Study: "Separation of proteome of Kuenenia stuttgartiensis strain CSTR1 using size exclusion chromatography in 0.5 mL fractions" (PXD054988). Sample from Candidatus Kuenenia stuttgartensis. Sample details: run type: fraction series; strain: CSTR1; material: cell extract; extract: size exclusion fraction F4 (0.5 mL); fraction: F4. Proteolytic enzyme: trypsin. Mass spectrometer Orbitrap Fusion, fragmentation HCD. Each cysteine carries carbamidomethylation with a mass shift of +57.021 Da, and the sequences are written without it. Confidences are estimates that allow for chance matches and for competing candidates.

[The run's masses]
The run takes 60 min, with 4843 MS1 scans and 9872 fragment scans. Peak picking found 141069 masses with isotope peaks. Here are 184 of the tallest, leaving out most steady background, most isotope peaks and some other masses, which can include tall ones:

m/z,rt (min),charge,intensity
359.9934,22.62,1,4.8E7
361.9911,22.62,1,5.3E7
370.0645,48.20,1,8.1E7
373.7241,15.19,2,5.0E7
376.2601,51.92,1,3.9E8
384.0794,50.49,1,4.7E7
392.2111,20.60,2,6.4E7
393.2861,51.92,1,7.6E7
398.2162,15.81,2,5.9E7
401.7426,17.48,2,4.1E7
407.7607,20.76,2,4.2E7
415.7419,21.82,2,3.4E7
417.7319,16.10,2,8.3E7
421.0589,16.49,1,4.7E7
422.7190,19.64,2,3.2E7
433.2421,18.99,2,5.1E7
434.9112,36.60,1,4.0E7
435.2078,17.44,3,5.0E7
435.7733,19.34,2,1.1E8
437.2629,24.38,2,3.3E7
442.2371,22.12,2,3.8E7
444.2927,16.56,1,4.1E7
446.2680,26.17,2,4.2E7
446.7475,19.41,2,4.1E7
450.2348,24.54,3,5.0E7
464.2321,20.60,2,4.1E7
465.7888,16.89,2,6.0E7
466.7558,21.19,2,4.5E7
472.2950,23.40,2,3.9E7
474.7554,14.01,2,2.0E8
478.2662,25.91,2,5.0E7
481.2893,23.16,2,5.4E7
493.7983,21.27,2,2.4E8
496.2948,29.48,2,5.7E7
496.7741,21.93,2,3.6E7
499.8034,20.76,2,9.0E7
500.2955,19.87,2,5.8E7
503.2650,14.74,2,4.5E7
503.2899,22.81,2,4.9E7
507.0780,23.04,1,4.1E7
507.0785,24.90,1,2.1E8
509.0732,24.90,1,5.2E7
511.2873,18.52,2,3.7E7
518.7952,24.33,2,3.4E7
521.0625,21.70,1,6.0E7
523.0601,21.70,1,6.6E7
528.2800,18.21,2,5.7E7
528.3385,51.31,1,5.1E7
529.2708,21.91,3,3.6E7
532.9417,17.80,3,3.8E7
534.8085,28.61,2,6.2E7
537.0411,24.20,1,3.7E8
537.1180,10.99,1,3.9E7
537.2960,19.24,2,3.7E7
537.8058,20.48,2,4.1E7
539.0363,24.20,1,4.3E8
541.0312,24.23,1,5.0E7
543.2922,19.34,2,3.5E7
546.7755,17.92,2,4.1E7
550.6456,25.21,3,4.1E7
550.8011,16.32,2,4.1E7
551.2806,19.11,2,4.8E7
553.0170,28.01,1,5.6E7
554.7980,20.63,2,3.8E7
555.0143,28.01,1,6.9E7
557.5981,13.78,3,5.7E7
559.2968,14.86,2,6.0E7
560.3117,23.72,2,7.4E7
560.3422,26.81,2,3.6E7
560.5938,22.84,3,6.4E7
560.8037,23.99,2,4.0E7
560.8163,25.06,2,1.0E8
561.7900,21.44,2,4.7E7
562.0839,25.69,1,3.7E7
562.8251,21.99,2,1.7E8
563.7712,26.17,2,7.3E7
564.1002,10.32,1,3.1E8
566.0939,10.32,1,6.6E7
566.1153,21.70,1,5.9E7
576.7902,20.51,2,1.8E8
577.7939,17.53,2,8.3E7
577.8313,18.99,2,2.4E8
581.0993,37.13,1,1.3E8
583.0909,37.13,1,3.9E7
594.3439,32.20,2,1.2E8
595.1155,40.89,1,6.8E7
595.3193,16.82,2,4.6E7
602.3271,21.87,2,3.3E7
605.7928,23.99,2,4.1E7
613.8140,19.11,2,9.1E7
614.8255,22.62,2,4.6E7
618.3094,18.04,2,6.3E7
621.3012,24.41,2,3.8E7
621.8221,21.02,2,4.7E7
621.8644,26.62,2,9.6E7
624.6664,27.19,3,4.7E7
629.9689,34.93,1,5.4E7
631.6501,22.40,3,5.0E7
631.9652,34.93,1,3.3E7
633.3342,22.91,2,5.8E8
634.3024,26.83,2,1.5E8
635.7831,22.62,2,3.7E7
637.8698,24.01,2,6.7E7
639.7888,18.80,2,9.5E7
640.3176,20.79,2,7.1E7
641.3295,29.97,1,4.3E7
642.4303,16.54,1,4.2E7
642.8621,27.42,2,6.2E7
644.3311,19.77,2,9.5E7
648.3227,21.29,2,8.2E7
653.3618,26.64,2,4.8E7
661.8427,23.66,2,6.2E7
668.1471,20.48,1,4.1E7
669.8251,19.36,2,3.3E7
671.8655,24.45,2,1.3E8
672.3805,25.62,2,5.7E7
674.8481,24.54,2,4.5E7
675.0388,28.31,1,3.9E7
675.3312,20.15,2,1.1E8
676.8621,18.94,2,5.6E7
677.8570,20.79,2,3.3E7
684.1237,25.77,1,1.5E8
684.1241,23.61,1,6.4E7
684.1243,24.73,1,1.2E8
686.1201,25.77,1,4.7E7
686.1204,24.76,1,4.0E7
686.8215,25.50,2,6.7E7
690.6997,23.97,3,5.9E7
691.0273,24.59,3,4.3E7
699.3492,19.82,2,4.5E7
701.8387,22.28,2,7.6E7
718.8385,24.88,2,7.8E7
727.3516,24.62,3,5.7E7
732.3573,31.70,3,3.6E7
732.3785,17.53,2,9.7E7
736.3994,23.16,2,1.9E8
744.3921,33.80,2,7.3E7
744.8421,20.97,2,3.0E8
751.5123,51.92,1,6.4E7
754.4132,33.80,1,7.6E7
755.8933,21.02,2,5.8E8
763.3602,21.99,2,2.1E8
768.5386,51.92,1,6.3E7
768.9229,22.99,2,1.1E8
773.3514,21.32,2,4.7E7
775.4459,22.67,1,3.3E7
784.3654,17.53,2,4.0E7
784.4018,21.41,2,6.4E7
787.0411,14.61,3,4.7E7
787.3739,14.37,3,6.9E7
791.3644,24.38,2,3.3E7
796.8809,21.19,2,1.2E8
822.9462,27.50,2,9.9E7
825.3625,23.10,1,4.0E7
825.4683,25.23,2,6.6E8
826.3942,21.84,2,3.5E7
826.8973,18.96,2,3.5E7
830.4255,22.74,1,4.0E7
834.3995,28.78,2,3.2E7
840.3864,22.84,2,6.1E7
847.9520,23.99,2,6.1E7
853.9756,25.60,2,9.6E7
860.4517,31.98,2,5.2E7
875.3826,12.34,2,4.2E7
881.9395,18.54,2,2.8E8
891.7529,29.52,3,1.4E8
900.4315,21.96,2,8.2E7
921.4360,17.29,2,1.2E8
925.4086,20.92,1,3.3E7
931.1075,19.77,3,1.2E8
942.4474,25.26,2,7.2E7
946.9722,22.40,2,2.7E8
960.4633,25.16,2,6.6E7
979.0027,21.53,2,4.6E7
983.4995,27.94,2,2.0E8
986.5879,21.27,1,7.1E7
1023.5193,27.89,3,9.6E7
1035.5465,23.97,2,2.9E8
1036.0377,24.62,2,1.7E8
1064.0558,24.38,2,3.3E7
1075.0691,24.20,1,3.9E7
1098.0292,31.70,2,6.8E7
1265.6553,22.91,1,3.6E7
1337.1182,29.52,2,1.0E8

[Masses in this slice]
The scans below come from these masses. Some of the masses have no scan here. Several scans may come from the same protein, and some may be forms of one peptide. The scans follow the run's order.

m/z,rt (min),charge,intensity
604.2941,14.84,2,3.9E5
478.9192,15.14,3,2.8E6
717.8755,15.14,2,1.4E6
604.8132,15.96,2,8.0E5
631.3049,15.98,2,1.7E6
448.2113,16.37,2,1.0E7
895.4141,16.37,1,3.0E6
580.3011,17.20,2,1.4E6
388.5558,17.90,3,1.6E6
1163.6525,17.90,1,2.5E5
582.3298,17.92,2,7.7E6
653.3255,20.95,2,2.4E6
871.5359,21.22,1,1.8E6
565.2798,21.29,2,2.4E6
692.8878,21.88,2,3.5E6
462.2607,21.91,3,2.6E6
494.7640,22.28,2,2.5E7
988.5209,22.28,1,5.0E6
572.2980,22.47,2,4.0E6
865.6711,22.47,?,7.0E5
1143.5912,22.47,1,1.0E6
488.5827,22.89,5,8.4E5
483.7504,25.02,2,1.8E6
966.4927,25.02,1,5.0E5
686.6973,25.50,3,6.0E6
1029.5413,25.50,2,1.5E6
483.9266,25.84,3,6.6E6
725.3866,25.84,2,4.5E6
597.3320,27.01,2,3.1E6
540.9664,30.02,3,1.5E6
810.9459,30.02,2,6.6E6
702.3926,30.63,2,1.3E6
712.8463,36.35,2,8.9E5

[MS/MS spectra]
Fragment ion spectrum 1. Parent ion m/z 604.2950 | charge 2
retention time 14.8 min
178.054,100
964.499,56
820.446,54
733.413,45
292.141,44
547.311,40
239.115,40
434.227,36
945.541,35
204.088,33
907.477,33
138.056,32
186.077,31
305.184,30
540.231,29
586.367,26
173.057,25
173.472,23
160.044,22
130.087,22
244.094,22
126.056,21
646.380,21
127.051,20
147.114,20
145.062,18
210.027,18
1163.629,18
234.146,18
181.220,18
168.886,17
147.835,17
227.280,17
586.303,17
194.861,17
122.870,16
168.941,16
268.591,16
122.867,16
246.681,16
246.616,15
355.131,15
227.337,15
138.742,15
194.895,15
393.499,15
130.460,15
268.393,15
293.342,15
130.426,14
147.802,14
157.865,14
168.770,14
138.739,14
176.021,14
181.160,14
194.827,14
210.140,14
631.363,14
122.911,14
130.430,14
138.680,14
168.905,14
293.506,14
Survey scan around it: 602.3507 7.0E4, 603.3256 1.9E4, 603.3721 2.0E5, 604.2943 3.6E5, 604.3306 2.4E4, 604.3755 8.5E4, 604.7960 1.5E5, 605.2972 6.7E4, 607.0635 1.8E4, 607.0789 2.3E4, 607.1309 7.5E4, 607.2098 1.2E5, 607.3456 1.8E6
Best hit: GDAGSSSVIEASK, very strong
Protein: DUF5666 domain-containing protein (kustb0227, Q1PUR1, Kuenenia stuttgartiensis)
Fragment matches: 964.499 -> y10, 820.446 -> y8, 733.413 -> y7, 547.311 -> y5, 434.227 -> y4, 907.477 -> y9, 305.184 -> y3, 173.057 -> b2, 130.087 -> y1-NH3, 244.094 -> b3, 646.380 -> y6, 147.114 -> y1, 145.062 -> a2, 234.146 -> y2

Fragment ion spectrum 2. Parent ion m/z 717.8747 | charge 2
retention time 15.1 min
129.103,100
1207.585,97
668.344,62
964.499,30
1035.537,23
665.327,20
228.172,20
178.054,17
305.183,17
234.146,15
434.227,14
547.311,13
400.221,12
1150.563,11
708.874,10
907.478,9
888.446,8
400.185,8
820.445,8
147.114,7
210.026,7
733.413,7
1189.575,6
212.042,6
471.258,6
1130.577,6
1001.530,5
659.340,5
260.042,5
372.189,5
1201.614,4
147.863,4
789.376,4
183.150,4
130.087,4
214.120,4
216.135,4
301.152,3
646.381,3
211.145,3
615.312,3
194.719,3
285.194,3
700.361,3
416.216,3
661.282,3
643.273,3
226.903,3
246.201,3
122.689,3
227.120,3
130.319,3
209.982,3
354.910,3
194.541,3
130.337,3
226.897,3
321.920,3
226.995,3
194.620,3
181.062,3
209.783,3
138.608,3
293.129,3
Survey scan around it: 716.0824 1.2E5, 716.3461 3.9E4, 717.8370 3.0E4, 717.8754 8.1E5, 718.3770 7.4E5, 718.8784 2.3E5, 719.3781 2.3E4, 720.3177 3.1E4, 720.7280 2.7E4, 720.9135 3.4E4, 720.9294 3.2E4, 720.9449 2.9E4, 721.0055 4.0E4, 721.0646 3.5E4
Against scan 1, the neutral mass is about 227.16 Da heavier. Shared peaks include scan 1's y3, y4, y5, y6, y7, y8, y9 and y10. Shifted by that mass: that scan's b2 to 400.221 (b4 here), b3 to 471.258 (b5 here).
Best hit: VKGDAGSSSVIEASK, very strong
Protein: DUF5666 domain-containing protein (kustb0227, Q1PUR1, Kuenenia stuttgartiensis)
Fragment matches: 129.103 -> y1-H2O, 1207.585 -> y13, 668.344 -> y14^2, 964.499 -> y10, 1035.537 -> y11, 228.172 -> b2, 305.183 -> y3, 234.146 -> y2, 434.227 -> y4, 547.311 -> y5, 400.221 -> b4, 1150.563 -> y12, 708.874 -> p-H2O^2, 907.478 -> y9, 888.446 -> b10, 820.445 -> y8, 147.114 -> y1, 733.413 -> y7, 1189.575 -> y13-H2O, 471.258 -> b5, 1130.577 -> b12, 1001.530 -> b11, 659.340 -> y14-H2O^2, 372.189 -> KGDA internal, 1201.614 -> b13, 789.376 -> b9, 130.087 -> y1-NH3, 216.135 -> y2-H2O, 301.152 -> KGD internal, 646.381 -> y6, 211.145 -> b2-NH3, 615.312 -> b7, 285.194 -> b3, 416.216 -> y4-H2O

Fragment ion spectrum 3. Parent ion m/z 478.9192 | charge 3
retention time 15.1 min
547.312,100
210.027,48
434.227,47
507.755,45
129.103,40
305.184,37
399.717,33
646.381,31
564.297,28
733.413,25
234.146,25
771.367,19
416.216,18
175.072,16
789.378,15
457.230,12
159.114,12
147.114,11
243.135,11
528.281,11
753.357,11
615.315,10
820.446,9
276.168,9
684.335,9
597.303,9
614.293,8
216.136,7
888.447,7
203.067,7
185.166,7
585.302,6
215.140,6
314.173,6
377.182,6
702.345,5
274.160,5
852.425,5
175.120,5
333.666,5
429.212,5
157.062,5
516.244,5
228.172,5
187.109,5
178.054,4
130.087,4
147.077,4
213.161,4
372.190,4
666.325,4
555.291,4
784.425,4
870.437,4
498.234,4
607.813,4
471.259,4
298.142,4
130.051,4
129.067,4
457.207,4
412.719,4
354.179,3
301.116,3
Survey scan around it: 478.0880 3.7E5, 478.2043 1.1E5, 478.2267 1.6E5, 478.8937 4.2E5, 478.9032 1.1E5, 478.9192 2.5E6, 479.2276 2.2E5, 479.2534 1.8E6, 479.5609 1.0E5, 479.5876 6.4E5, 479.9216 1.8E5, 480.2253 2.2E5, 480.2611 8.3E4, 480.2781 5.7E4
The same neutral mass as scan 2, at another charge and at about the same time. Shared peaks include that scan's y1, y2, y3, y4, y5, y6, y7 and y8.
Best hit: VKGDAGSSSVIEASK, very strong
Protein: DUF5666 domain-containing protein (kustb0227, Q1PUR1, Kuenenia stuttgartiensis)
Fragment matches: 547.312 -> y5, 434.227 -> y4, 129.103 -> y1-H2O, 305.184 -> y3, 646.381 -> y6, 733.413 -> y7, 234.146 -> y2, 771.367 -> b9-H2O, 416.216 -> y4-H2O, 175.072 -> SS internal, 789.378 -> b9, 159.114 -> SV-CO internal, 147.114 -> y1, 243.135 -> IE internal, 528.281 -> b6, 615.315 -> b7, 820.446 -> y8, 684.335 -> b8-H2O, 597.303 -> b7-H2O, 216.136 -> y2-H2O, 888.447 -> b10, 185.166 -> VI-CO internal, 215.140 -> IE-CO internal, 314.173 -> IEA internal, 702.345 -> b8, 274.160 -> y5^2, 157.062 -> SS-H2O internal, 228.172 -> b2, 187.109 -> SV internal, 130.087 -> y1-NH3, 147.077 -> SS-CO internal, 213.161 -> VI internal, 372.190 -> KGDA internal, 870.437 -> b10-H2O, 471.259 -> b5, 129.067 -> AG internal, 301.116 -> GDAG internal

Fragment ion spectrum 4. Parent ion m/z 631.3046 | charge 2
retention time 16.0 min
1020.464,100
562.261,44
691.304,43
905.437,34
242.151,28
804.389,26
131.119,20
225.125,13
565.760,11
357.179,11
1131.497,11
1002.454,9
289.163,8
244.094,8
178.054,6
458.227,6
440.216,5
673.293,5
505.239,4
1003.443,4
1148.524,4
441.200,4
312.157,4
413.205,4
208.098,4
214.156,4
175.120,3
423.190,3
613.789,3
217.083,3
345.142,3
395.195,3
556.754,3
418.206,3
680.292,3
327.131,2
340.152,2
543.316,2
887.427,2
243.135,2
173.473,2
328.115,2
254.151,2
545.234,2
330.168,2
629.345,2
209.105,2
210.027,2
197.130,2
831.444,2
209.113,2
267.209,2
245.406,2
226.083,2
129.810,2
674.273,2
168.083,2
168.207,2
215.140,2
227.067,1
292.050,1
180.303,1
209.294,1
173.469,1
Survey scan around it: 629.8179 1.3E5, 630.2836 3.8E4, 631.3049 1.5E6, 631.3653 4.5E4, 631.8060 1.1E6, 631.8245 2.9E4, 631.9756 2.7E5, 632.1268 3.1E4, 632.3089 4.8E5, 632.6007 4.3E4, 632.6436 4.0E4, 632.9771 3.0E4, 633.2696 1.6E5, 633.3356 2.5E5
Best hit: LQDTLEGSENR, very strong
Protein: LemA family protein (KsCSTR_42050, Q1PXH0, Kuenenia stuttgartiensis)
Fragment matches: 1020.464 -> y9, 562.261 -> y5, 691.304 -> y6, 905.437 -> y8, 242.151 -> b2, 804.389 -> y7, 225.125 -> b2-NH3, 565.760 -> y10-H2O^2, 357.179 -> b3, 1131.497 -> y10-NH3, 1002.454 -> y9-H2O, 289.163 -> y2, 244.094 -> QD internal, 458.227 -> b4, 440.216 -> b4-H2O, 673.293 -> y6-H2O, 505.239 -> y4, 1003.443 -> y9-NH3, 1148.524 -> y10, 441.200 -> b4-NH3, 312.157 -> DTL-H2O internal, 214.156 -> a2, 175.120 -> y1, 217.083 -> DT internal, 345.142 -> QDT internal, 418.206 -> y3, 327.131 -> QDT-H2O internal, 340.152 -> b3-NH3, 887.427 -> y8-H2O, 243.135 -> LE internal, 545.234 -> y5-NH3, 330.168 -> DTL internal, 197.130 -> TL-H2O internal, 674.273 -> y6-NH3, 215.140 -> TL internal

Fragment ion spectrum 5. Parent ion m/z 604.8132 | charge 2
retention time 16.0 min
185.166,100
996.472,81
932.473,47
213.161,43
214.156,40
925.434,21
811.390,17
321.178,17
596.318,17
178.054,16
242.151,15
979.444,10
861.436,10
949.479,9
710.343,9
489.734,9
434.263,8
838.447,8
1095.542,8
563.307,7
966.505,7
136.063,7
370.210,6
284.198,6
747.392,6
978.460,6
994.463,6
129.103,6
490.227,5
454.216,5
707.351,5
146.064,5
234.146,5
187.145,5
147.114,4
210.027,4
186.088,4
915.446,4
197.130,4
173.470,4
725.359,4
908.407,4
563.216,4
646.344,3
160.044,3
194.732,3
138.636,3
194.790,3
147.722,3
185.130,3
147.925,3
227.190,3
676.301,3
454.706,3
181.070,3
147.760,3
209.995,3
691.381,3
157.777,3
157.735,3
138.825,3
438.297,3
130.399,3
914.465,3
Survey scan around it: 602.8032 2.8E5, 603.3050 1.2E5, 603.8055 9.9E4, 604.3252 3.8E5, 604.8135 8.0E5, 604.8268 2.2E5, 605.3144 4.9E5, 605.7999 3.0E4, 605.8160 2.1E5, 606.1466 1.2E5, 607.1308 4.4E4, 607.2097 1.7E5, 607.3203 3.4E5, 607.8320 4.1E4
Best hit: LVANTM[Oxidation]EISSK, very strong
Protein: DUF5666 domain-containing protein (kustb0227, Q1PUR1, Kuenenia stuttgartiensis)
Fragment matches: 185.166 -> a2, 996.472 -> y9, 932.473 -> y9-CH4SO, 213.161 -> b2, 925.434 -> y8, 811.390 -> y7, 321.178 -> y3, 979.444 -> y9-NH3, 861.436 -> y8-CH4SO, 710.343 -> y6, 489.734 -> y9-H2O^2, 434.263 -> y4, 1095.542 -> y10, 563.307 -> y5, 284.198 -> b3, 747.392 -> y7-CH4SO, 978.460 -> y9-H2O, 129.103 -> y1-H2O, 490.227 -> y9-NH3^2, 454.216 -> y8-H2O^2, 234.146 -> y2, 147.114 -> y1, 186.088 -> AN internal, 908.407 -> y8-NH3, 646.344 -> y6-CH4SO, 454.706 -> y8-NH3^2

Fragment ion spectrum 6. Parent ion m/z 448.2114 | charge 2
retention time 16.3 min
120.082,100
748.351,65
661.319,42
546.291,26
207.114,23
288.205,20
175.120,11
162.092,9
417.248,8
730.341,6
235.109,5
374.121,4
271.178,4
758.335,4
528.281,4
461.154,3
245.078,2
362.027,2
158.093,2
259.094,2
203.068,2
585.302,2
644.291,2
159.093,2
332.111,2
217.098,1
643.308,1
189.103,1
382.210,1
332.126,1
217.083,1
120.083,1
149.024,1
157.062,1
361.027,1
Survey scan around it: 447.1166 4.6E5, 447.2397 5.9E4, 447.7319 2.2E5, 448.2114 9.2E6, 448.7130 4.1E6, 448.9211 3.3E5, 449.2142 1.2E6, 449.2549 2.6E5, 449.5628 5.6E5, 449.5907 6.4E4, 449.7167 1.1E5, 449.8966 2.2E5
Best hit: FSDEEIR, very strong
Protein: Putative (Tetraheme) protein (KsCSTR_07920, A0A6G7GL72, Kuenenia stuttgartiensis)
Fragment matches: 120.082 -> imm(F), 748.351 -> y6, 661.319 -> y5, 546.291 -> y4, 207.114 -> a2, 288.205 -> y2, 175.120 -> y1, 417.248 -> y3, 730.341 -> y6-H2O, 235.109 -> b2, 374.121 -> DEE internal, 271.178 -> y2-NH3, 528.281 -> y4-H2O, 461.154 -> SDEE internal, 245.078 -> DE internal, 158.093 -> y1-NH3, 259.094 -> EE internal, 203.068 -> SD internal, 644.291 -> y5-NH3, 332.111 -> SDE internal, 217.098 -> b2-H2O, 643.308 -> y5-H2O, 332.126 -> b3-H2O, 217.083 -> DE-CO internal

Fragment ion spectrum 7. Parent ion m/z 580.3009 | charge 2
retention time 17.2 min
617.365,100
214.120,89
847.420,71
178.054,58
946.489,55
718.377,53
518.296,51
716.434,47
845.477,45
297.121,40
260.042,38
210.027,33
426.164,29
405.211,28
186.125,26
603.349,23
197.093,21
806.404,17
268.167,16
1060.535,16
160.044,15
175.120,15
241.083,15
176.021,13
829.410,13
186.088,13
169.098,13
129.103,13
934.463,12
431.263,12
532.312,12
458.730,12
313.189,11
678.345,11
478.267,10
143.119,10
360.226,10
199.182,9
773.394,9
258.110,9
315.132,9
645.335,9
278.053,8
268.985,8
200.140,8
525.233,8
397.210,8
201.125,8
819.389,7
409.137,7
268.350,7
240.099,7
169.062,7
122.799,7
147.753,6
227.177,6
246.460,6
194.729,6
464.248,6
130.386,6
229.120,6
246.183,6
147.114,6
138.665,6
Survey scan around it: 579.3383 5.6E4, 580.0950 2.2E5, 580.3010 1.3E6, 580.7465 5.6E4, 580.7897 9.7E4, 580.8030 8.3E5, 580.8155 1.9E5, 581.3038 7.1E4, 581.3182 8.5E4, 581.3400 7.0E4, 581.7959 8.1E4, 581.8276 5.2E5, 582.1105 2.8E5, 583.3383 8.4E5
Best hit: EGQEVVITER, very strong
Protein: Antitoxin (KsCSTR_29140, Q1Q5V3, Kuenenia stuttgartiensis)
Fragment matches: 617.365 -> y5, 518.296 -> y4, 716.434 -> y6, 845.477 -> y7, 297.121 -> b3-H2O, 426.164 -> b4-H2O, 405.211 -> y3, 175.120 -> y1, 478.267 -> y8-H2O^2, 315.132 -> b3, 525.233 -> b5-H2O, 169.062 -> b2-H2O

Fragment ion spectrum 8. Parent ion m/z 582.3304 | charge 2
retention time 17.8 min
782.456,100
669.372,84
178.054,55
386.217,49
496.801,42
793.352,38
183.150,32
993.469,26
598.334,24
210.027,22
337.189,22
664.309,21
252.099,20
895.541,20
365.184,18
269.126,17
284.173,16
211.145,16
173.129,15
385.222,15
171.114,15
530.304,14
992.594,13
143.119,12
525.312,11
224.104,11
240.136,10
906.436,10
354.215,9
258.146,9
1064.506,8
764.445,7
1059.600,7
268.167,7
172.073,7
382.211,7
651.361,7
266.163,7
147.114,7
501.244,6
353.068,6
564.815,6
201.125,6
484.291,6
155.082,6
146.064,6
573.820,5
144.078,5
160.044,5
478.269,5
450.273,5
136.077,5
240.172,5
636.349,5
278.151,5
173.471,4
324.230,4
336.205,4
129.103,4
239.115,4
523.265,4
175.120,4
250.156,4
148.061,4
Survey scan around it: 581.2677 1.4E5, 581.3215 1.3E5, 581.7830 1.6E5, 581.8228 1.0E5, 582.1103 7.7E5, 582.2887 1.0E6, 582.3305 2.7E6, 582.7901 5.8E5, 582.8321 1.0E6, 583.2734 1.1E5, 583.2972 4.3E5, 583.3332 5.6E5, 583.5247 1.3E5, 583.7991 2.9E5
Best hit: NGPILANVTHK, very strong
Protein: Putative (Tetraheme) protein (KsCSTR_07920, A0A6G7GL72, Kuenenia stuttgartiensis)
Fragment matches: 782.456 -> y7, 669.372 -> y6, 496.801 -> y9^2, 183.150 -> PI-CO internal, 598.334 -> y5, 252.099 -> b3-NH3, 895.541 -> y8, 365.184 -> b4-NH3, 269.126 -> b3, 284.173 -> y2, 211.145 -> PI internal, 173.129 -> VT-CO internal, 385.222 -> y3, 992.594 -> y9, 525.312 -> y10^2, 354.215 -> a4, 764.445 -> y7-H2O, 268.167 -> GPI internal, 172.073 -> b2, 382.211 -> b4, 651.361 -> y6-H2O, 266.163 -> y2-H2O, 147.114 -> y1, 201.125 -> VT internal, 484.291 -> y4, 155.082 -> GP internal, 573.820 -> p-NH3^2, 144.078 -> a2, 478.269 -> b5-NH3, 324.230 -> PIL internal, 129.103 -> y1-H2O, 239.115 -> TH internal
Apparently also in the isolation window: VASIEYDPNR, charge 2, m/z 582.29; its peaks: 171.114 -> b2, 175.120 -> y1, 258.146 -> b3, 386.217 -> y3, 501.244 -> y4, 664.309 -> y5, 793.352 -> y6, 906.436 -> y7, 993.469 -> y8, 1064.506 -> y9

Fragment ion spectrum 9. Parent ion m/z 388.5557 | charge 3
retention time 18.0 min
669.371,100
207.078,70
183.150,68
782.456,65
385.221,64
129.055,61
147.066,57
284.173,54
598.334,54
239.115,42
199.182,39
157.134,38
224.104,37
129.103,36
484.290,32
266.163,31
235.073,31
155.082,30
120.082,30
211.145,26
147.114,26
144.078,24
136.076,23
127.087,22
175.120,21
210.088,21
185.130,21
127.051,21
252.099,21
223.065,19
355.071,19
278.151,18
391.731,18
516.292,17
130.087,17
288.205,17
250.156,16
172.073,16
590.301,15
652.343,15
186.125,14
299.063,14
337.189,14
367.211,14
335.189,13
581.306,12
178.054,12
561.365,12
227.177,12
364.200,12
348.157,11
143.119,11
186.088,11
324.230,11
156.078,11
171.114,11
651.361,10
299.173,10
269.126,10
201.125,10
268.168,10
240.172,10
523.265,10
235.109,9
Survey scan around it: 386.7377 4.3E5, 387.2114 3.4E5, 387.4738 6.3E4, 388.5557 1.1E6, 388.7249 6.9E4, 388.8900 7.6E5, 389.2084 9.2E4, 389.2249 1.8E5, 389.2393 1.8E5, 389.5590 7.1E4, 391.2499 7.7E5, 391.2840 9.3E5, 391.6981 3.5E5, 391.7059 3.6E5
Same neutral mass as scan 8, at another charge and at about the same time. Shared peaks include scan 8's b3, y1, y2, y3, y4, y5, y6 and y7.
Best hit: NGPILANVTHK, very strong
Protein: Putative (Tetraheme) protein (KsCSTR_07920, A0A6G7GL72, Kuenenia stuttgartiensis)
Fragment matches: 669.371 -> y6, 782.456 -> y7, 385.221 -> y3, 284.173 -> y2, 598.334 -> y5, 129.103 -> y1-H2O, 484.290 -> y4, 266.163 -> y2-H2O, 147.114 -> y1, 144.078 -> a2, 252.099 -> b3-NH3, 391.731 -> y7^2, 130.087 -> y1-NH3, 172.073 -> b2, 652.343 -> y6-NH3, 367.211 -> y3-H2O, 335.189 -> y6^2, 581.306 -> y5-NH3, 364.200 -> b4-H2O, 324.230 -> PIL internal, 651.361 -> y6-H2O, 299.173 -> LAN internal, 269.126 -> b3, 268.168 -> GPI internal

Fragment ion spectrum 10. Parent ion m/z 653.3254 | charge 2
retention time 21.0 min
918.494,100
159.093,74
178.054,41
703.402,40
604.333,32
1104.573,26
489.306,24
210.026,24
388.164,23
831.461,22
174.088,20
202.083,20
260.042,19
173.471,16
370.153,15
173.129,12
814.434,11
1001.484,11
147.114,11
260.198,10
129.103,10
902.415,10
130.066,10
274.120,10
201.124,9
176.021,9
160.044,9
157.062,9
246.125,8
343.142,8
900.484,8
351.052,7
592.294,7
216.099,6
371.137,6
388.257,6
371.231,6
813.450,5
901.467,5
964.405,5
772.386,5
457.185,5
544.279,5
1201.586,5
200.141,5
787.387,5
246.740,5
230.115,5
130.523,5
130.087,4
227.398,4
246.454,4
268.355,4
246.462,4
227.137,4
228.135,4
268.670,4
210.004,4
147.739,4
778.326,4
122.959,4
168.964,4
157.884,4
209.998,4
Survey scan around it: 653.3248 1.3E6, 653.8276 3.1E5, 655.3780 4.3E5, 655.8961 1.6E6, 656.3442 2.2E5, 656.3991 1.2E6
Best hit: NSWSQVDTQLK, very strong
Protein: LemA family protein (KsCSTR_42050, Q1PXH0, Kuenenia stuttgartiensis)
Fragment matches: 918.494 -> y8, 159.093 -> imm(W), 703.402 -> y6, 604.333 -> y5, 1104.573 -> y9, 489.306 -> y4, 388.164 -> b3, 831.461 -> y7, 174.088 -> a2, 202.083 -> b2, 370.153 -> b3-H2O, 814.434 -> y7-NH3, 147.114 -> y1, 260.198 -> y2, 129.103 -> y1-H2O, 274.120 -> SW internal, 246.125 -> SW-CO internal, 900.484 -> y8-H2O, 216.099 -> SQ internal, 371.137 -> b3-NH3, 388.257 -> y3, 371.231 -> y3-NH3, 813.450 -> y7-H2O, 901.467 -> y8-NH3, 457.185 -> b4-H2O, 544.279 -> y9-NH3^2, 200.141 -> QV-CO internal, 230.115 -> TQ internal, 130.087 -> y1-NH3, 228.135 -> QV internal

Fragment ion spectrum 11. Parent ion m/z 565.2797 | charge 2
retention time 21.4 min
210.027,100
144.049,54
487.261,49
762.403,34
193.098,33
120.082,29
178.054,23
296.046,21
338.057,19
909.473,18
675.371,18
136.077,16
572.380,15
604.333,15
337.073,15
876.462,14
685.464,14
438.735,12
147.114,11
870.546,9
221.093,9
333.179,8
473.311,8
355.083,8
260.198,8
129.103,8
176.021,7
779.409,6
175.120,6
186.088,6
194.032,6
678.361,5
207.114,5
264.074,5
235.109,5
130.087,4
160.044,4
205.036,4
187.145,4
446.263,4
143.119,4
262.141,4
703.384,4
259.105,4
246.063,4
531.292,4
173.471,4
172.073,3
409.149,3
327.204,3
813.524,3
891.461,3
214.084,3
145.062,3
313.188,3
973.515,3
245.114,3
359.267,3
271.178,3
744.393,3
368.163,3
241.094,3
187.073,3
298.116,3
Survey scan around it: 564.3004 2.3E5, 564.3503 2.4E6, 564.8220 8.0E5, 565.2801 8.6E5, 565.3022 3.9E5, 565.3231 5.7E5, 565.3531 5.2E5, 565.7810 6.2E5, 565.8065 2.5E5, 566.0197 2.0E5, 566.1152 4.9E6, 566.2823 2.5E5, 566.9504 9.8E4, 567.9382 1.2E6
Best hit: GYFSAGTIADK, very strong
Protein: LemA family protein (KsCSTR_42050, Q1PXH0, Kuenenia stuttgartiensis)
Fragment matches: 762.403 -> y8, 193.098 -> a2, 120.082 -> imm(F), 909.473 -> y9, 675.371 -> y7, 136.077 -> imm(Y), 604.333 -> y6, 147.114 -> y1, 221.093 -> b2, 333.179 -> y3, 129.103 -> y1-H2O, 130.087 -> y1-NH3, 446.263 -> y4, 262.141 -> y2, 891.461 -> y9-H2O, 245.114 -> y2-NH3, 744.393 -> y8-H2O, 368.163 -> b3

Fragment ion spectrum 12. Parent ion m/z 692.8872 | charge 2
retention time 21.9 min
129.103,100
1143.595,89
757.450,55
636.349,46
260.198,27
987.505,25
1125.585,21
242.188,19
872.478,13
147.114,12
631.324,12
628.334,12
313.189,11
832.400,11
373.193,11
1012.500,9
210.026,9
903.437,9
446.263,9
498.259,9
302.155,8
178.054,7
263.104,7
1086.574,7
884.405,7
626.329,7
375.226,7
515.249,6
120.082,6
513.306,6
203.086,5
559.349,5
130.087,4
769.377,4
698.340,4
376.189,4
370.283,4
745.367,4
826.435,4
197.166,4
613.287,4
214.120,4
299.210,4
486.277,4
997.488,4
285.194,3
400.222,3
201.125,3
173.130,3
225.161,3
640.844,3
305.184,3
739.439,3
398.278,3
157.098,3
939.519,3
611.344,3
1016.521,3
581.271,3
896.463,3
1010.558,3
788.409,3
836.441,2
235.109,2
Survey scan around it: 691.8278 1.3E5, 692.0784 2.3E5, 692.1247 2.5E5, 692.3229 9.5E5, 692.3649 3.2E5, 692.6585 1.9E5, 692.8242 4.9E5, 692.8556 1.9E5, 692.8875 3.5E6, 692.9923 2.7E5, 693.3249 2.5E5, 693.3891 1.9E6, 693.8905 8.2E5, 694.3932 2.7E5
Best hit: IKGVDDPTLADLK, very strong
Protein: DUF5666 domain-containing protein (kustb0227, Q1PUR1, Kuenenia stuttgartiensis)
Fragment matches: 129.103 -> y1-H2O, 1143.595 -> y11, 757.450 -> y7, 636.349 -> y12^2, 260.198 -> y2, 987.505 -> y9, 1125.585 -> b11, 242.188 -> b2, 872.478 -> y8, 147.114 -> y1, 628.334 -> b6, 446.263 -> y4, 498.259 -> PTLAD internal, 1086.574 -> y10, 375.226 -> y3, 513.306 -> b5, 559.349 -> y5, 130.087 -> y1-NH3, 370.283 -> a4, 826.435 -> b8, 299.210 -> b3, 285.194 -> KGV internal, 400.222 -> KGVD internal, 225.161 -> b2-NH3, 739.439 -> y7-H2O, 398.278 -> b4, 157.098 -> GV internal, 939.519 -> b9, 611.344 -> PTLADL internal, 1010.558 -> b10

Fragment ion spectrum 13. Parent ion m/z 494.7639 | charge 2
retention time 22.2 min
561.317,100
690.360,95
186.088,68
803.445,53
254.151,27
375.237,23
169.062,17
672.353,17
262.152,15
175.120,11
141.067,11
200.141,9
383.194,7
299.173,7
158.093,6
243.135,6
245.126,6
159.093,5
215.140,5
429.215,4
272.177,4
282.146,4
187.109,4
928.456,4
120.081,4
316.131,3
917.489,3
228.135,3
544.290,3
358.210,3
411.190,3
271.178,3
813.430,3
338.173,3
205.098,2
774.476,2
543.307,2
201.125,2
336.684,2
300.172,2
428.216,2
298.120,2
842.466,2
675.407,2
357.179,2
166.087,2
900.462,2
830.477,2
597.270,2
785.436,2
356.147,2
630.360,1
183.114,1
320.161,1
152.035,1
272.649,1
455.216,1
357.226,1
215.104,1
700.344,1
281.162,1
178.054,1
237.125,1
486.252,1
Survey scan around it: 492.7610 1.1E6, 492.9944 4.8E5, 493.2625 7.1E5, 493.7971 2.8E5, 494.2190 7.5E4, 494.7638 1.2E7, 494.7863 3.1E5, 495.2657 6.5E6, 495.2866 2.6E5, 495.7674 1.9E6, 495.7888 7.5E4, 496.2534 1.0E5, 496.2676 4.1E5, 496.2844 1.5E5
Best hit: ANIEWISR, very strong
Protein: Putative (Tetraheme) protein (KsCSTR_07920, A0A6G7GL72, Kuenenia stuttgartiensis)
Fragment matches: 561.317 -> y4, 690.360 -> y5, 186.088 -> b2, 803.445 -> y6, 375.237 -> y3, 169.062 -> b2-NH3, 672.353 -> y5-H2O, 262.152 -> y2, 175.120 -> y1, 200.141 -> NI-CO internal, 299.173 -> b3, 158.093 -> a2, 243.135 -> IE internal, 245.126 -> y2-NH3, 159.093 -> imm(W), 215.140 -> IE-CO internal, 429.215 -> IEW internal, 272.177 -> WI-CO internal, 282.146 -> b3-NH3, 316.131 -> EW internal, 917.489 -> y7, 228.135 -> NI internal, 544.290 -> y4-NH3, 358.210 -> y3-NH3, 411.190 -> b4-NH3, 271.178 -> a3, 543.307 -> y4-H2O, 201.125 -> IS internal, 300.172 -> WI internal, 428.216 -> b4, 298.120 -> EW-H2O internal, 357.179 -> NIE internal, 900.462 -> y7-NH3, 597.270 -> b5-NH3, 785.436 -> y6-H2O, 183.114 -> IS-H2O internal, 272.649 -> y4-NH3^2, 357.226 -> y3-H2O, 281.162 -> y4^2, 486.252 -> p-NH3^2

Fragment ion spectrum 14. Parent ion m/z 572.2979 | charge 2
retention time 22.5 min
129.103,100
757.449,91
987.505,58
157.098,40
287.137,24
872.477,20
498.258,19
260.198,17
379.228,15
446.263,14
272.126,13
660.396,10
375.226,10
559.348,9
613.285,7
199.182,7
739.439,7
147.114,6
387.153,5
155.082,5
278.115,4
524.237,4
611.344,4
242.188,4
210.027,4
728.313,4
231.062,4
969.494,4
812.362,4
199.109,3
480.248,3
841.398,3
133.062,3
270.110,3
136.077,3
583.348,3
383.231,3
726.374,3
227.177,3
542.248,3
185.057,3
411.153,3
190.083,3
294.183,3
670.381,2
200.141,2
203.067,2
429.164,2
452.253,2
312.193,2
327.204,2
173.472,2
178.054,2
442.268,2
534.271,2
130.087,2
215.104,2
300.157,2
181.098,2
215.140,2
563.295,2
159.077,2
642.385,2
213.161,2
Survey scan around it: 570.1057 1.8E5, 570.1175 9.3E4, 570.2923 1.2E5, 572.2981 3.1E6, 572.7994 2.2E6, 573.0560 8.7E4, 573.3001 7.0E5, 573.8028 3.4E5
Relative to scan 12, this peptide measures about 241.18 Da lighter. The peaks in common include that scan's y1, y2, y3, y4, y5, y7, y8 and y9. Moved by the same mass: that scan's b4 to 157.098 (b2 here), b5 to 272.126 (b3 here), b6 to 387.153 (b4 here).
Best hit: GVDDPTLADLK, very strong
Protein: DUF5666 domain-containing protein (kustb0227, Q1PUR1, Kuenenia stuttgartiensis)
Fragment matches: 129.103 -> a2, 757.449 -> y7, 987.505 -> y9, 157.098 -> b2, 872.477 -> y8, 498.258 -> PTLAD internal, 260.198 -> y2, 379.228 -> y7^2, 446.263 -> y4, 272.126 -> b3, 660.396 -> y6, 375.226 -> y3, 559.348 -> y5, 739.439 -> y7-H2O, 147.114 -> y1, 387.153 -> b4, 611.344 -> PTLADL internal, 242.188 -> y2-H2O, 231.062 -> DD internal, 969.494 -> y9-H2O, 199.109 -> PT internal, 383.231 -> PTLA internal, 294.183 -> PTL-H2O internal, 203.067 -> DD-CO internal, 429.164 -> DDPT internal, 312.193 -> PTL internal, 130.087 -> y1-NH3, 215.104 -> VD internal, 300.157 -> LAD internal, 181.098 -> PT-H2O internal, 215.140 -> TL internal, 563.295 -> p-H2O^2, 642.385 -> y6-H2O

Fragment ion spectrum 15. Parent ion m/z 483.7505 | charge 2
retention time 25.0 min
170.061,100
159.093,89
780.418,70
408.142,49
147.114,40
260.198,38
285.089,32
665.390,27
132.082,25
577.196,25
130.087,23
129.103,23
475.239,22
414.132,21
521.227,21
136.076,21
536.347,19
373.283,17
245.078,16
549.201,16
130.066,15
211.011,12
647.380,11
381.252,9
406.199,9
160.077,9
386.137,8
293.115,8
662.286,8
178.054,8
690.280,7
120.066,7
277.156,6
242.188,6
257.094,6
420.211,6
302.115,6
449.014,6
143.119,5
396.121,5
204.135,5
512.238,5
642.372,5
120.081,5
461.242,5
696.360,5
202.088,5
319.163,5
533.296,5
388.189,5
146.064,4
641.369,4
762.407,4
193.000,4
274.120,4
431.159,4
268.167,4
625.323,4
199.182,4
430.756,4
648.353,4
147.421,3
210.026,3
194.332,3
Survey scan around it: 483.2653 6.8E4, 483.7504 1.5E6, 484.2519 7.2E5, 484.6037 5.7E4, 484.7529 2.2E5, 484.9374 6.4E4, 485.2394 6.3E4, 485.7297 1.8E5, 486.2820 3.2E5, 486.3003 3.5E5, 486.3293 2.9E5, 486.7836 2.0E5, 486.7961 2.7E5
Best hit: WDEYLLK, very strong
Protein: Putative (Tetraheme) protein (KsCSTR_07920, A0A6G7GL72, Kuenenia stuttgartiensis)
Fragment matches: 159.093 -> imm(W), 780.418 -> y6, 408.142 -> DEY internal, 147.114 -> y1, 260.198 -> y2, 665.390 -> y5, 130.087 -> y1-NH3, 129.103 -> y1-H2O, 475.239 -> p-NH3^2, 521.227 -> DEYL internal, 136.076 -> imm(Y), 536.347 -> y4, 373.283 -> y3, 245.078 -> DE internal, 647.380 -> y5-H2O, 406.199 -> EYL internal, 293.115 -> EY internal, 277.156 -> YL internal, 242.188 -> y2-H2O, 302.115 -> b2, 388.189 -> EYL-H2O internal, 762.407 -> y6-H2O, 274.120 -> a2, 431.159 -> b3

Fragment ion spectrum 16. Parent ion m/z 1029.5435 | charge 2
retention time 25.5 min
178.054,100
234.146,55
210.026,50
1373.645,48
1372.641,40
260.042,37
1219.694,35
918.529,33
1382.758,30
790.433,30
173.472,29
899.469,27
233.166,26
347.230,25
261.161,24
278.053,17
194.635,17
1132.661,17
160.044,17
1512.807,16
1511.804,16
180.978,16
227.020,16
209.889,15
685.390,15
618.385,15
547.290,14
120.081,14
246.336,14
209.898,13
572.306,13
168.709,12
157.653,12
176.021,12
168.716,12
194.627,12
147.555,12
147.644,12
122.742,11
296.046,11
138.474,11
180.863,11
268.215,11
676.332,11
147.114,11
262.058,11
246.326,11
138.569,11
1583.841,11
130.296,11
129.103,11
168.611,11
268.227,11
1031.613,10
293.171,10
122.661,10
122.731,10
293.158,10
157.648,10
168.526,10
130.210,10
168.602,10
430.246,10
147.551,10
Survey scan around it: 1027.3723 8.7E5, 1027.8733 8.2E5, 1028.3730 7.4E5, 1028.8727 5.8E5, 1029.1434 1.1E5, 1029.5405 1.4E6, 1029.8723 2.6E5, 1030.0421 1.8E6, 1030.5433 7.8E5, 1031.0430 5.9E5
Best hit: FLTNAEYSTIKGDSALISK, very strong
Protein: Putative (Tetraheme) protein (KsCSTR_07920, A0A6G7GL72, Kuenenia stuttgartiensis)
Fragment matches: 234.146 -> y2, 1219.694 -> y12, 918.529 -> y9, 1382.758 -> y13, 790.433 -> y8, 899.469 -> y17^2, 233.166 -> a2, 347.230 -> y3, 261.161 -> b2, 1132.661 -> y11, 1512.807 -> y14 13C, 1511.804 -> y14, 618.385 -> y6, 547.290 -> b5, 120.081 -> imm(F), 676.332 -> b6, 147.114 -> y1, 129.103 -> y1-H2O, 1031.613 -> y10

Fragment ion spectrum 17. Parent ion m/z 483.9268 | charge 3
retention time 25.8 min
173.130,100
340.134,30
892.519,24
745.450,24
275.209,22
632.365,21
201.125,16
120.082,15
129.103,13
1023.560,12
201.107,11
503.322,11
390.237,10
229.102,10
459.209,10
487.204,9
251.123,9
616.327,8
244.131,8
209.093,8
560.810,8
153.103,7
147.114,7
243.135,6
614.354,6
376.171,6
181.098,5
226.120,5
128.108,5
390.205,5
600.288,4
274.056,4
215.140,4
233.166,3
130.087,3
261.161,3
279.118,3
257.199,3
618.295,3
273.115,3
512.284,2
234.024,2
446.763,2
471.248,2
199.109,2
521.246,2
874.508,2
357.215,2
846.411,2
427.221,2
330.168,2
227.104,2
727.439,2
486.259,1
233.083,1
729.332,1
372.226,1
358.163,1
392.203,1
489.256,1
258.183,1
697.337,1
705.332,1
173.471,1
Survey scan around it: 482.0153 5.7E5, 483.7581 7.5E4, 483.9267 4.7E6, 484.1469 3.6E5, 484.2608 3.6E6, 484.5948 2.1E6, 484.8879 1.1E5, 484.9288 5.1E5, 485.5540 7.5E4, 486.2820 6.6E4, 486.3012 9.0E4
Best hit: SIEPMFLEIDKK, very strong
Protein: Putative (Tetraheme) protein (KsCSTR_07920, A0A6G7GL72, Kuenenia stuttgartiensis)
Fragment matches: 173.130 -> a2, 892.519 -> y7, 745.450 -> y6, 275.209 -> y2, 632.365 -> y5, 201.125 -> b2, 120.082 -> imm(F), 129.103 -> y1-H2O, 1023.560 -> y8, 201.107 -> PM-CO internal, 503.322 -> y4, 390.237 -> y3, 229.102 -> PM internal, 251.123 -> MF-CO internal, 616.327 -> y10-H2O^2, 244.131 -> DK internal, 209.093 -> EP-H2O internal, 560.810 -> y9^2, 147.114 -> y1, 243.135 -> IE internal, 614.354 -> y5-H2O, 376.171 -> PMF internal, 390.205 -> FLE internal, 215.140 -> IE-CO internal, 233.166 -> FL-CO internal, 130.087 -> y1-NH3, 261.161 -> FL internal, 279.118 -> MF internal, 257.199 -> y2-H2O, 618.295 -> PMFLE internal, 512.284 -> y8^2, 446.763 -> y7^2, 471.248 -> LEID internal, 199.109 -> EP-CO internal, 521.246 -> MFLE internal, 874.508 -> y7-H2O, 357.215 -> IDK internal, 427.221 -> b4, 330.168 -> b3, 227.104 -> EP internal, 727.439 -> y6-H2O, 486.259 -> EIDK internal, 372.226 -> y3-H2O, 358.163 -> EID internal, 392.203 -> MFL internal, 489.256 -> PMFL internal, 258.183 -> y2-NH3, 705.332 -> b6

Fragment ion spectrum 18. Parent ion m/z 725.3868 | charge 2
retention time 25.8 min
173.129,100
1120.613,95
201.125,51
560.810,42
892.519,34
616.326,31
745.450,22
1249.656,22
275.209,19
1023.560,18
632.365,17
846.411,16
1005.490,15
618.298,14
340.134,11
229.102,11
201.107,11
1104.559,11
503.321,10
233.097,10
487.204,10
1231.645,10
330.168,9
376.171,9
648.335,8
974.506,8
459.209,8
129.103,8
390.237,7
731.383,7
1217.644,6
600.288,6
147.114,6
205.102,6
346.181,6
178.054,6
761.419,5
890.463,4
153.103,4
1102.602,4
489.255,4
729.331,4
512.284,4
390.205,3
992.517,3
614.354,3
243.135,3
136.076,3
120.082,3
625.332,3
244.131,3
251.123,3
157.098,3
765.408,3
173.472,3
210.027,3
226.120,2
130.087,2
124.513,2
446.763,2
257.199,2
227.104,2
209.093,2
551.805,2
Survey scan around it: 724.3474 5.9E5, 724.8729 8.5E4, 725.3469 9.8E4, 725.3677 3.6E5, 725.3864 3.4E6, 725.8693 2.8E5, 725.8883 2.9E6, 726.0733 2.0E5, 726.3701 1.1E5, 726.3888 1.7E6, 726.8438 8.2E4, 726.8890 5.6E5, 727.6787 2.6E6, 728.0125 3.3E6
The same neutral mass as scan 17, in a different charge state and at about the same time. The peaks in common include that scan's y4, y5, y6, y7, y7^2, y8, y8^2 and y9^2.
Best hit: SIEPMFLEIDKK, very strong
Protein: Putative (Tetraheme) protein (KsCSTR_07920, A0A6G7GL72, Kuenenia stuttgartiensis)
Fragment matches: 173.129 -> a2, 1120.613 -> y9, 201.125 -> b2, 560.810 -> y9^2, 892.519 -> y7, 616.326 -> y10-H2O^2, 745.450 -> y6, 1249.656 -> y10, 275.209 -> y2, 1023.560 -> y8, 632.365 -> y5, 618.298 -> PMFLE internal, 229.102 -> PM internal, 201.107 -> PM-CO internal, 503.321 -> y4, 1231.645 -> y10-H2O, 330.168 -> b3, 376.171 -> PMF internal, 129.103 -> y1-H2O, 390.237 -> y3, 731.383 -> PMFLEI internal, 147.114 -> y1, 1102.602 -> y9-H2O, 489.255 -> PMFL internal, 512.284 -> y8^2, 390.205 -> FLE internal, 614.354 -> y5-H2O, 243.135 -> IE internal, 120.082 -> imm(F), 625.332 -> y10^2, 244.131 -> DK internal, 130.087 -> y1-NH3, 446.763 -> y7^2, 257.199 -> y2-H2O, 227.104 -> EP internal, 209.093 -> EP-H2O internal, 551.805 -> y9-H2O^2

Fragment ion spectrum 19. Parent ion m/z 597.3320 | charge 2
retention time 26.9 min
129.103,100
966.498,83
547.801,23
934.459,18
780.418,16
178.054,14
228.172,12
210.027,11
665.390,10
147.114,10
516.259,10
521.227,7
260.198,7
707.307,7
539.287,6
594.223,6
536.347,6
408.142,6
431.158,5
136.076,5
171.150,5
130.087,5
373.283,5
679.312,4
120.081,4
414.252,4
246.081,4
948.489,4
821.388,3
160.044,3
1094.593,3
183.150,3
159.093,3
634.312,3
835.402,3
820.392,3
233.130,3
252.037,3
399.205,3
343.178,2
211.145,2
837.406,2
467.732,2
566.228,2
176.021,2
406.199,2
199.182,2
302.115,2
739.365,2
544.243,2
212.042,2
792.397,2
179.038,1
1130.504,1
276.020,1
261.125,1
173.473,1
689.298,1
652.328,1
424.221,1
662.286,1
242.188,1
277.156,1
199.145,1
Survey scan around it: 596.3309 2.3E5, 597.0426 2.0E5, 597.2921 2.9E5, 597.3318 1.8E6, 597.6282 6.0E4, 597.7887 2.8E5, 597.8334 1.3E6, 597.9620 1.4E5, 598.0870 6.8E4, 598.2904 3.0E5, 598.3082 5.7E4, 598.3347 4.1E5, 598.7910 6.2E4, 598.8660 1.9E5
Relative to scan 15, the neutral mass is about 227.16 Da heavier. The peaks in common include scan 15's y1, y2, y3, y4, y5 and y6.
Best hit: VKWDEYLLK, very strong
Protein: Putative (Tetraheme) protein (KsCSTR_07920, A0A6G7GL72, Kuenenia stuttgartiensis)
Fragment matches: 129.103 -> y1-H2O, 966.498 -> y7, 547.801 -> y8^2, 780.418 -> y6, 228.172 -> b2, 665.390 -> y5, 147.114 -> y1, 521.227 -> DEYL internal, 260.198 -> y2, 539.287 -> y8-NH3^2, 594.223 -> WDEY internal, 536.347 -> y4, 408.142 -> DEY internal, 431.158 -> WDE internal, 136.076 -> imm(Y), 130.087 -> y1-NH3, 373.283 -> y3, 414.252 -> b3, 948.489 -> y7-H2O, 821.388 -> b6, 1094.593 -> y8, 159.093 -> imm(W), 211.145 -> b2-NH3, 406.199 -> EYL internal, 302.115 -> WD internal, 242.188 -> y2-H2O, 277.156 -> YL internal

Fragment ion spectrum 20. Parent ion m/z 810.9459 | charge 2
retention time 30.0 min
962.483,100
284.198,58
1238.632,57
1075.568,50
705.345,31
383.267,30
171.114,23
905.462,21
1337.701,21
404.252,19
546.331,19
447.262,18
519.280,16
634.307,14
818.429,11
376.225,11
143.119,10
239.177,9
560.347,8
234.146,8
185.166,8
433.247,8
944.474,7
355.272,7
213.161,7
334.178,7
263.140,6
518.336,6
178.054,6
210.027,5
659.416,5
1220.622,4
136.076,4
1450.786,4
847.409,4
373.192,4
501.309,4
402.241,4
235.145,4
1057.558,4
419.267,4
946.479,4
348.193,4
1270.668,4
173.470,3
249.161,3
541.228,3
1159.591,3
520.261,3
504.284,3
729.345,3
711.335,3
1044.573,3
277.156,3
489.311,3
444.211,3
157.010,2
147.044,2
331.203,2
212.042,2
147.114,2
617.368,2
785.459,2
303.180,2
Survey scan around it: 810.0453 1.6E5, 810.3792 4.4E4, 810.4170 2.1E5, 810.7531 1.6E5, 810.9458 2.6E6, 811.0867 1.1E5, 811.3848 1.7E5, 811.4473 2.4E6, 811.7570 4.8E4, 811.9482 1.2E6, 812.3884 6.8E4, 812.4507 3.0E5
Best hit: AVIVYLGSIADDGLSK, very strong
Protein: Putative (Tetraheme) protein (KsCSTR_07920, A0A6G7GL72, Kuenenia stuttgartiensis)
Fragment matches: 962.483 -> y10, 284.198 -> b3, 1238.632 -> y12, 1075.568 -> y11, 705.345 -> y7, 383.267 -> b4, 171.114 -> b2, 905.462 -> y9, 1337.701 -> y13, 404.252 -> y4, 546.331 -> b5, 519.280 -> y5, 634.307 -> y6, 818.429 -> y8, 376.225 -> IVY internal, 143.119 -> a2, 234.146 -> y2, 185.166 -> VI-CO internal, 433.247 -> VYLG internal, 944.474 -> y10-H2O, 355.272 -> a4, 213.161 -> VI internal, 334.178 -> YLG internal, 263.140 -> VY internal, 518.336 -> a5, 659.416 -> b6, 1220.622 -> y12-H2O, 136.076 -> imm(Y), 1450.786 -> y14, 235.145 -> VY-CO internal, 1057.558 -> y11-H2O, 249.161 -> YL-CO internal, 277.156 -> YL internal, 489.311 -> IVYL internal, 147.114 -> y1, 785.459 -> b8-H2O

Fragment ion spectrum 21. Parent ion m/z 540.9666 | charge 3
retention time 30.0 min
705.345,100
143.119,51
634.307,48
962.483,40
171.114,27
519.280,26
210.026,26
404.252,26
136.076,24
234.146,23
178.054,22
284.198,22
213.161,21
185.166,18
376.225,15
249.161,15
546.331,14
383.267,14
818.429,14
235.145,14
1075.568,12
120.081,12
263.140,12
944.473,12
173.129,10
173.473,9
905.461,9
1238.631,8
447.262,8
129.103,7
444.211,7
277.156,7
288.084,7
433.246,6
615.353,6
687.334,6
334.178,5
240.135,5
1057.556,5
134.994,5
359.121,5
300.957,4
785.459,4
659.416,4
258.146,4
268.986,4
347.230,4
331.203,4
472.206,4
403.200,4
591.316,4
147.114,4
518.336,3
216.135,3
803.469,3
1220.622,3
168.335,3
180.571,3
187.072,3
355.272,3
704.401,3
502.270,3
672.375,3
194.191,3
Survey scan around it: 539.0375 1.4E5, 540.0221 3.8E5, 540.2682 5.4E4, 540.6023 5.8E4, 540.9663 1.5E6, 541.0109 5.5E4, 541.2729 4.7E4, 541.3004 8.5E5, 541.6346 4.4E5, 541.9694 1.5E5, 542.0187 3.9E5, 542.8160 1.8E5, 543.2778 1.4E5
Same neutral mass as scan 20, at another charge and at about the same time. Recurring here: that scan's y5, y6, y7, y8, y9, y10, y11 and y12.
Best hit: AVIVYLGSIADDGLSK, very strong
Protein: Putative (Tetraheme) protein (KsCSTR_07920, A0A6G7GL72, Kuenenia stuttgartiensis)
Fragment matches: 705.345 -> y7, 143.119 -> a2, 634.307 -> y6, 962.483 -> y10, 171.114 -> b2, 519.280 -> y5, 404.252 -> y4, 136.076 -> imm(Y), 234.146 -> y2, 284.198 -> b3, 213.161 -> VI internal, 185.166 -> VI-CO internal, 376.225 -> IVY internal, 249.161 -> YL-CO internal, 546.331 -> b5, 383.267 -> b4, 818.429 -> y8, 235.145 -> VY-CO internal, 1075.568 -> y11, 263.140 -> VY internal, 944.473 -> y10-H2O, 905.461 -> y9, 1238.631 -> y12, 129.103 -> y1-H2O, 277.156 -> YL internal, 288.084 -> DDG internal, 433.246 -> VYLG internal, 687.334 -> y7-H2O, 334.178 -> YLG internal, 240.135 -> LGS-H2O internal, 1057.556 -> y11-H2O, 359.121 -> ADDG internal, 785.459 -> b8-H2O, 659.416 -> b6, 258.146 -> LGS internal, 347.230 -> y3, 147.114 -> y1, 518.336 -> a5, 216.135 -> y2-H2O, 803.469 -> b8, 1220.622 -> y12-H2O, 187.072 -> AD internal, 355.272 -> a4

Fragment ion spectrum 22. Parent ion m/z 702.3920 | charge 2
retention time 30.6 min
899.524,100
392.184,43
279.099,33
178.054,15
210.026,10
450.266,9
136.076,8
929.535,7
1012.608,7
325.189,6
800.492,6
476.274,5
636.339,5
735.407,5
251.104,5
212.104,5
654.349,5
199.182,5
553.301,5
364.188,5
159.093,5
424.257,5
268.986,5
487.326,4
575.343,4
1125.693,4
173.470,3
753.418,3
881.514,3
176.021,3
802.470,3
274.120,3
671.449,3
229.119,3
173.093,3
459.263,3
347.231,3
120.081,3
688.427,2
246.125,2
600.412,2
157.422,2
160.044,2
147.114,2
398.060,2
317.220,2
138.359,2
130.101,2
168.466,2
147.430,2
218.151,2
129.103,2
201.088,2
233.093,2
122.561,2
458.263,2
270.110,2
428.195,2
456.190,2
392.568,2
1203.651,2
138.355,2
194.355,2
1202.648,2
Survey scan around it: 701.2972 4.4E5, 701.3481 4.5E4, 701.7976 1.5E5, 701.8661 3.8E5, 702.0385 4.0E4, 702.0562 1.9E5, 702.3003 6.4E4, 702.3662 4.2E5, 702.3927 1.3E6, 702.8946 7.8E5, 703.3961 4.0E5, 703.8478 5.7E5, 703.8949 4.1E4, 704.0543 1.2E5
Best hit: YDLIPNLVETVK, very strong
Protein: LemA family protein (KsCSTR_42050, Q1PXH0, Kuenenia stuttgartiensis)
Fragment matches: 899.524 -> y8, 392.184 -> b3, 279.099 -> b2, 450.266 -> y8^2, 136.076 -> imm(Y), 1012.608 -> y9, 325.189 -> IPN internal, 476.274 -> y4, 251.104 -> a2, 212.104 -> PN internal, 654.349 -> PNLVET internal, 553.301 -> PNLVE internal, 364.188 -> a3, 424.257 -> PNLV internal, 575.343 -> y5, 1125.693 -> y10, 881.514 -> y8-H2O, 802.470 -> y7, 229.119 -> DL internal, 347.231 -> y3, 688.427 -> y6, 147.114 -> y1, 129.103 -> y1-H2O, 458.263 -> y4-H2O

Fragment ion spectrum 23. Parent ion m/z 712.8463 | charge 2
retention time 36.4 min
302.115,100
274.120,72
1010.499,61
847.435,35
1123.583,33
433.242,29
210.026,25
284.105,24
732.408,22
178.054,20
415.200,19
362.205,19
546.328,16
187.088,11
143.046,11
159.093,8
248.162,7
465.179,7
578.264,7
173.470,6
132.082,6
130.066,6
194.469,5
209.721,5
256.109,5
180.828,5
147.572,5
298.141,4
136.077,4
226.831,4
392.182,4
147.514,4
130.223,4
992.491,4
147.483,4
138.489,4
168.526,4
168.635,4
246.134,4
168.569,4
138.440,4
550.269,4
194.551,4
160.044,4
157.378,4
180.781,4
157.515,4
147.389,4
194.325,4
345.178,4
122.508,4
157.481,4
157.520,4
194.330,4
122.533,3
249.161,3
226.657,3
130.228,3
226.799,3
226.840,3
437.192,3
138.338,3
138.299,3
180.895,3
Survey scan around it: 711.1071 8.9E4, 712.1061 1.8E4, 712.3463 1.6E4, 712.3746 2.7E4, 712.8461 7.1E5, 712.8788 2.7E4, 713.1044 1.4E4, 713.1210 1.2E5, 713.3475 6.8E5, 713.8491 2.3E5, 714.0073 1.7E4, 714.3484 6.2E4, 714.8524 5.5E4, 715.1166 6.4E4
Best hit: DWLYDWLANTK, very strong
Protein: Putative (Tetraheme) protein (KsCSTR_07920, A0A6G7GL72, Kuenenia stuttgartiensis)
Fragment matches: 302.115 -> b2, 274.120 -> a2, 1010.499 -> y8, 847.435 -> y7, 1123.583 -> y9, 433.242 -> y4, 284.105 -> b2-H2O, 732.408 -> y6, 415.200 -> b3, 362.205 -> y3, 546.328 -> y5, 159.093 -> imm(W), 248.162 -> y2, 465.179 -> YDW internal, 578.264 -> b4, 136.077 -> imm(Y), 392.182 -> LYD internal, 992.491 -> y8-H2O, 550.269 -> a4, 345.178 -> y3-NH3

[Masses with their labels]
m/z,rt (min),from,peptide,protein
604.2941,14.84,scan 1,GDAGSSSVIEASK,DUF5666 domain-containing protein (Q1PUR1)
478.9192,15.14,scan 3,VKGDAGSSSVIEASK,DUF5666 domain-containing protein (Q1PUR1)
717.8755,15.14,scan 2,VKGDAGSSSVIEASK,DUF5666 domain-containing protein (Q1PUR1)
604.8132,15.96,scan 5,LVANTM[Oxidation]EISSK,DUF5666 domain-containing protein (Q1PUR1)
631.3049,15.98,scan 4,LQDTLEGSENR,LemA family protein (Q1PXH0)
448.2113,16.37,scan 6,FSDEEIR,Putative (Tetraheme) protein (A0A6G7GL72)
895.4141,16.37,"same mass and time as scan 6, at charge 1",FSDEEIR,Putative (Tetraheme) protein (A0A6G7GL72)
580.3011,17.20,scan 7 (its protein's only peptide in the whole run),EGQEVVITER,Antitoxin (Q1Q5V3) (rests on one peptide)
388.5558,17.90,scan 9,NGPILANVTHK,Putative (Tetraheme) protein (A0A6G7GL72)
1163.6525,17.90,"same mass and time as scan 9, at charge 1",NGPILANVTHK,Putative (Tetraheme) protein (A0A6G7GL72)
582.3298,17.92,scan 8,NGPILANVTHK,Putative (Tetraheme) protein (A0A6G7GL72)
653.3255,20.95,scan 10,NSWSQVDTQLK,LemA family protein (Q1PXH0)
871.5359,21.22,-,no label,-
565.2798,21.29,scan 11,GYFSAGTIADK,LemA family protein (Q1PXH0)
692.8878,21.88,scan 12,IKGVDDPTLADLK,DUF5666 domain-containing protein (Q1PUR1)
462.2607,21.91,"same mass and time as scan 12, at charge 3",IKGVDDPTLADLK,DUF5666 domain-containing protein (Q1PUR1)
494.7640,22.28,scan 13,ANIEWISR,Putative (Tetraheme) protein (A0A6G7GL72)
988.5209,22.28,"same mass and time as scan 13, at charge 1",ANIEWISR,Putative (Tetraheme) protein (A0A6G7GL72)
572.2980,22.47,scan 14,GVDDPTLADLK,DUF5666 domain-containing protein (Q1PUR1)
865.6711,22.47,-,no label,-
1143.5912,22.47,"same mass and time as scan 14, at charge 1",GVDDPTLADLK,DUF5666 domain-containing protein (Q1PUR1)
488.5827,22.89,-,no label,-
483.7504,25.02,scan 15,WDEYLLK,Putative (Tetraheme) protein (A0A6G7GL72)
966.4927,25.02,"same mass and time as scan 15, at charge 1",WDEYLLK,Putative (Tetraheme) protein (A0A6G7GL72)
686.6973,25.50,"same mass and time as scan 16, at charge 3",FLTNAEYSTIKGDSALISK,Putative (Tetraheme) protein (A0A6G7GL72)
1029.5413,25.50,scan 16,FLTNAEYSTIKGDSALISK,Putative (Tetraheme) protein (A0A6G7GL72)
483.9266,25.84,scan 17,SIEPMFLEIDKK,Putative (Tetraheme) protein (A0A6G7GL72)
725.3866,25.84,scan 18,SIEPMFLEIDKK,Putative (Tetraheme) protein (A0A6G7GL72)
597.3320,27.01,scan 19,VKWDEYLLK,Putative (Tetraheme) protein (A0A6G7GL72)
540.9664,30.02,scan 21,AVIVYLGSIADDGLSK,Putative (Tetraheme) protein (A0A6G7GL72)
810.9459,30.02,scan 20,AVIVYLGSIADDGLSK,Putative (Tetraheme) protein (A0A6G7GL72)
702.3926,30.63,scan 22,YDLIPNLVETVK,LemA family protein (Q1PXH0)
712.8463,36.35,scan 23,DWLYDWLANTK,Putative (Tetraheme) protein (A0A6G7GL72)

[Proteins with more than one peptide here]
- Scans 1, 2, 3, 5, 12 and 14: 5 peptides of DUF5666 domain-containing protein (kustb0227, Q1PUR1, Kuenenia stuttgartiensis). These scans cover residues 134-146, 153-167 and 240-250 of its 256 residues.
- Scans 4, 10, 11 and 22: 4 peptides of LemA family protein (KsCSTR_42050, Q1PXH0, Kuenenia stuttgartiensis). These scans cover residues 38-48, 51-62, 81-91 and 124-134 of its 187 residues.
- Scans 6, 8, 9, 13, 15, 16, 17, 18, 19, 20, 21 and 23: 9 peptides of Putative (Tetraheme) protein (KsCSTR_07920, A0A6G7GL72, Kuenenia stuttgartiensis). These scans cover residues 37-48, 71-89, 115-139, 197-207, 220-226 and 265-283 of its 500 residues.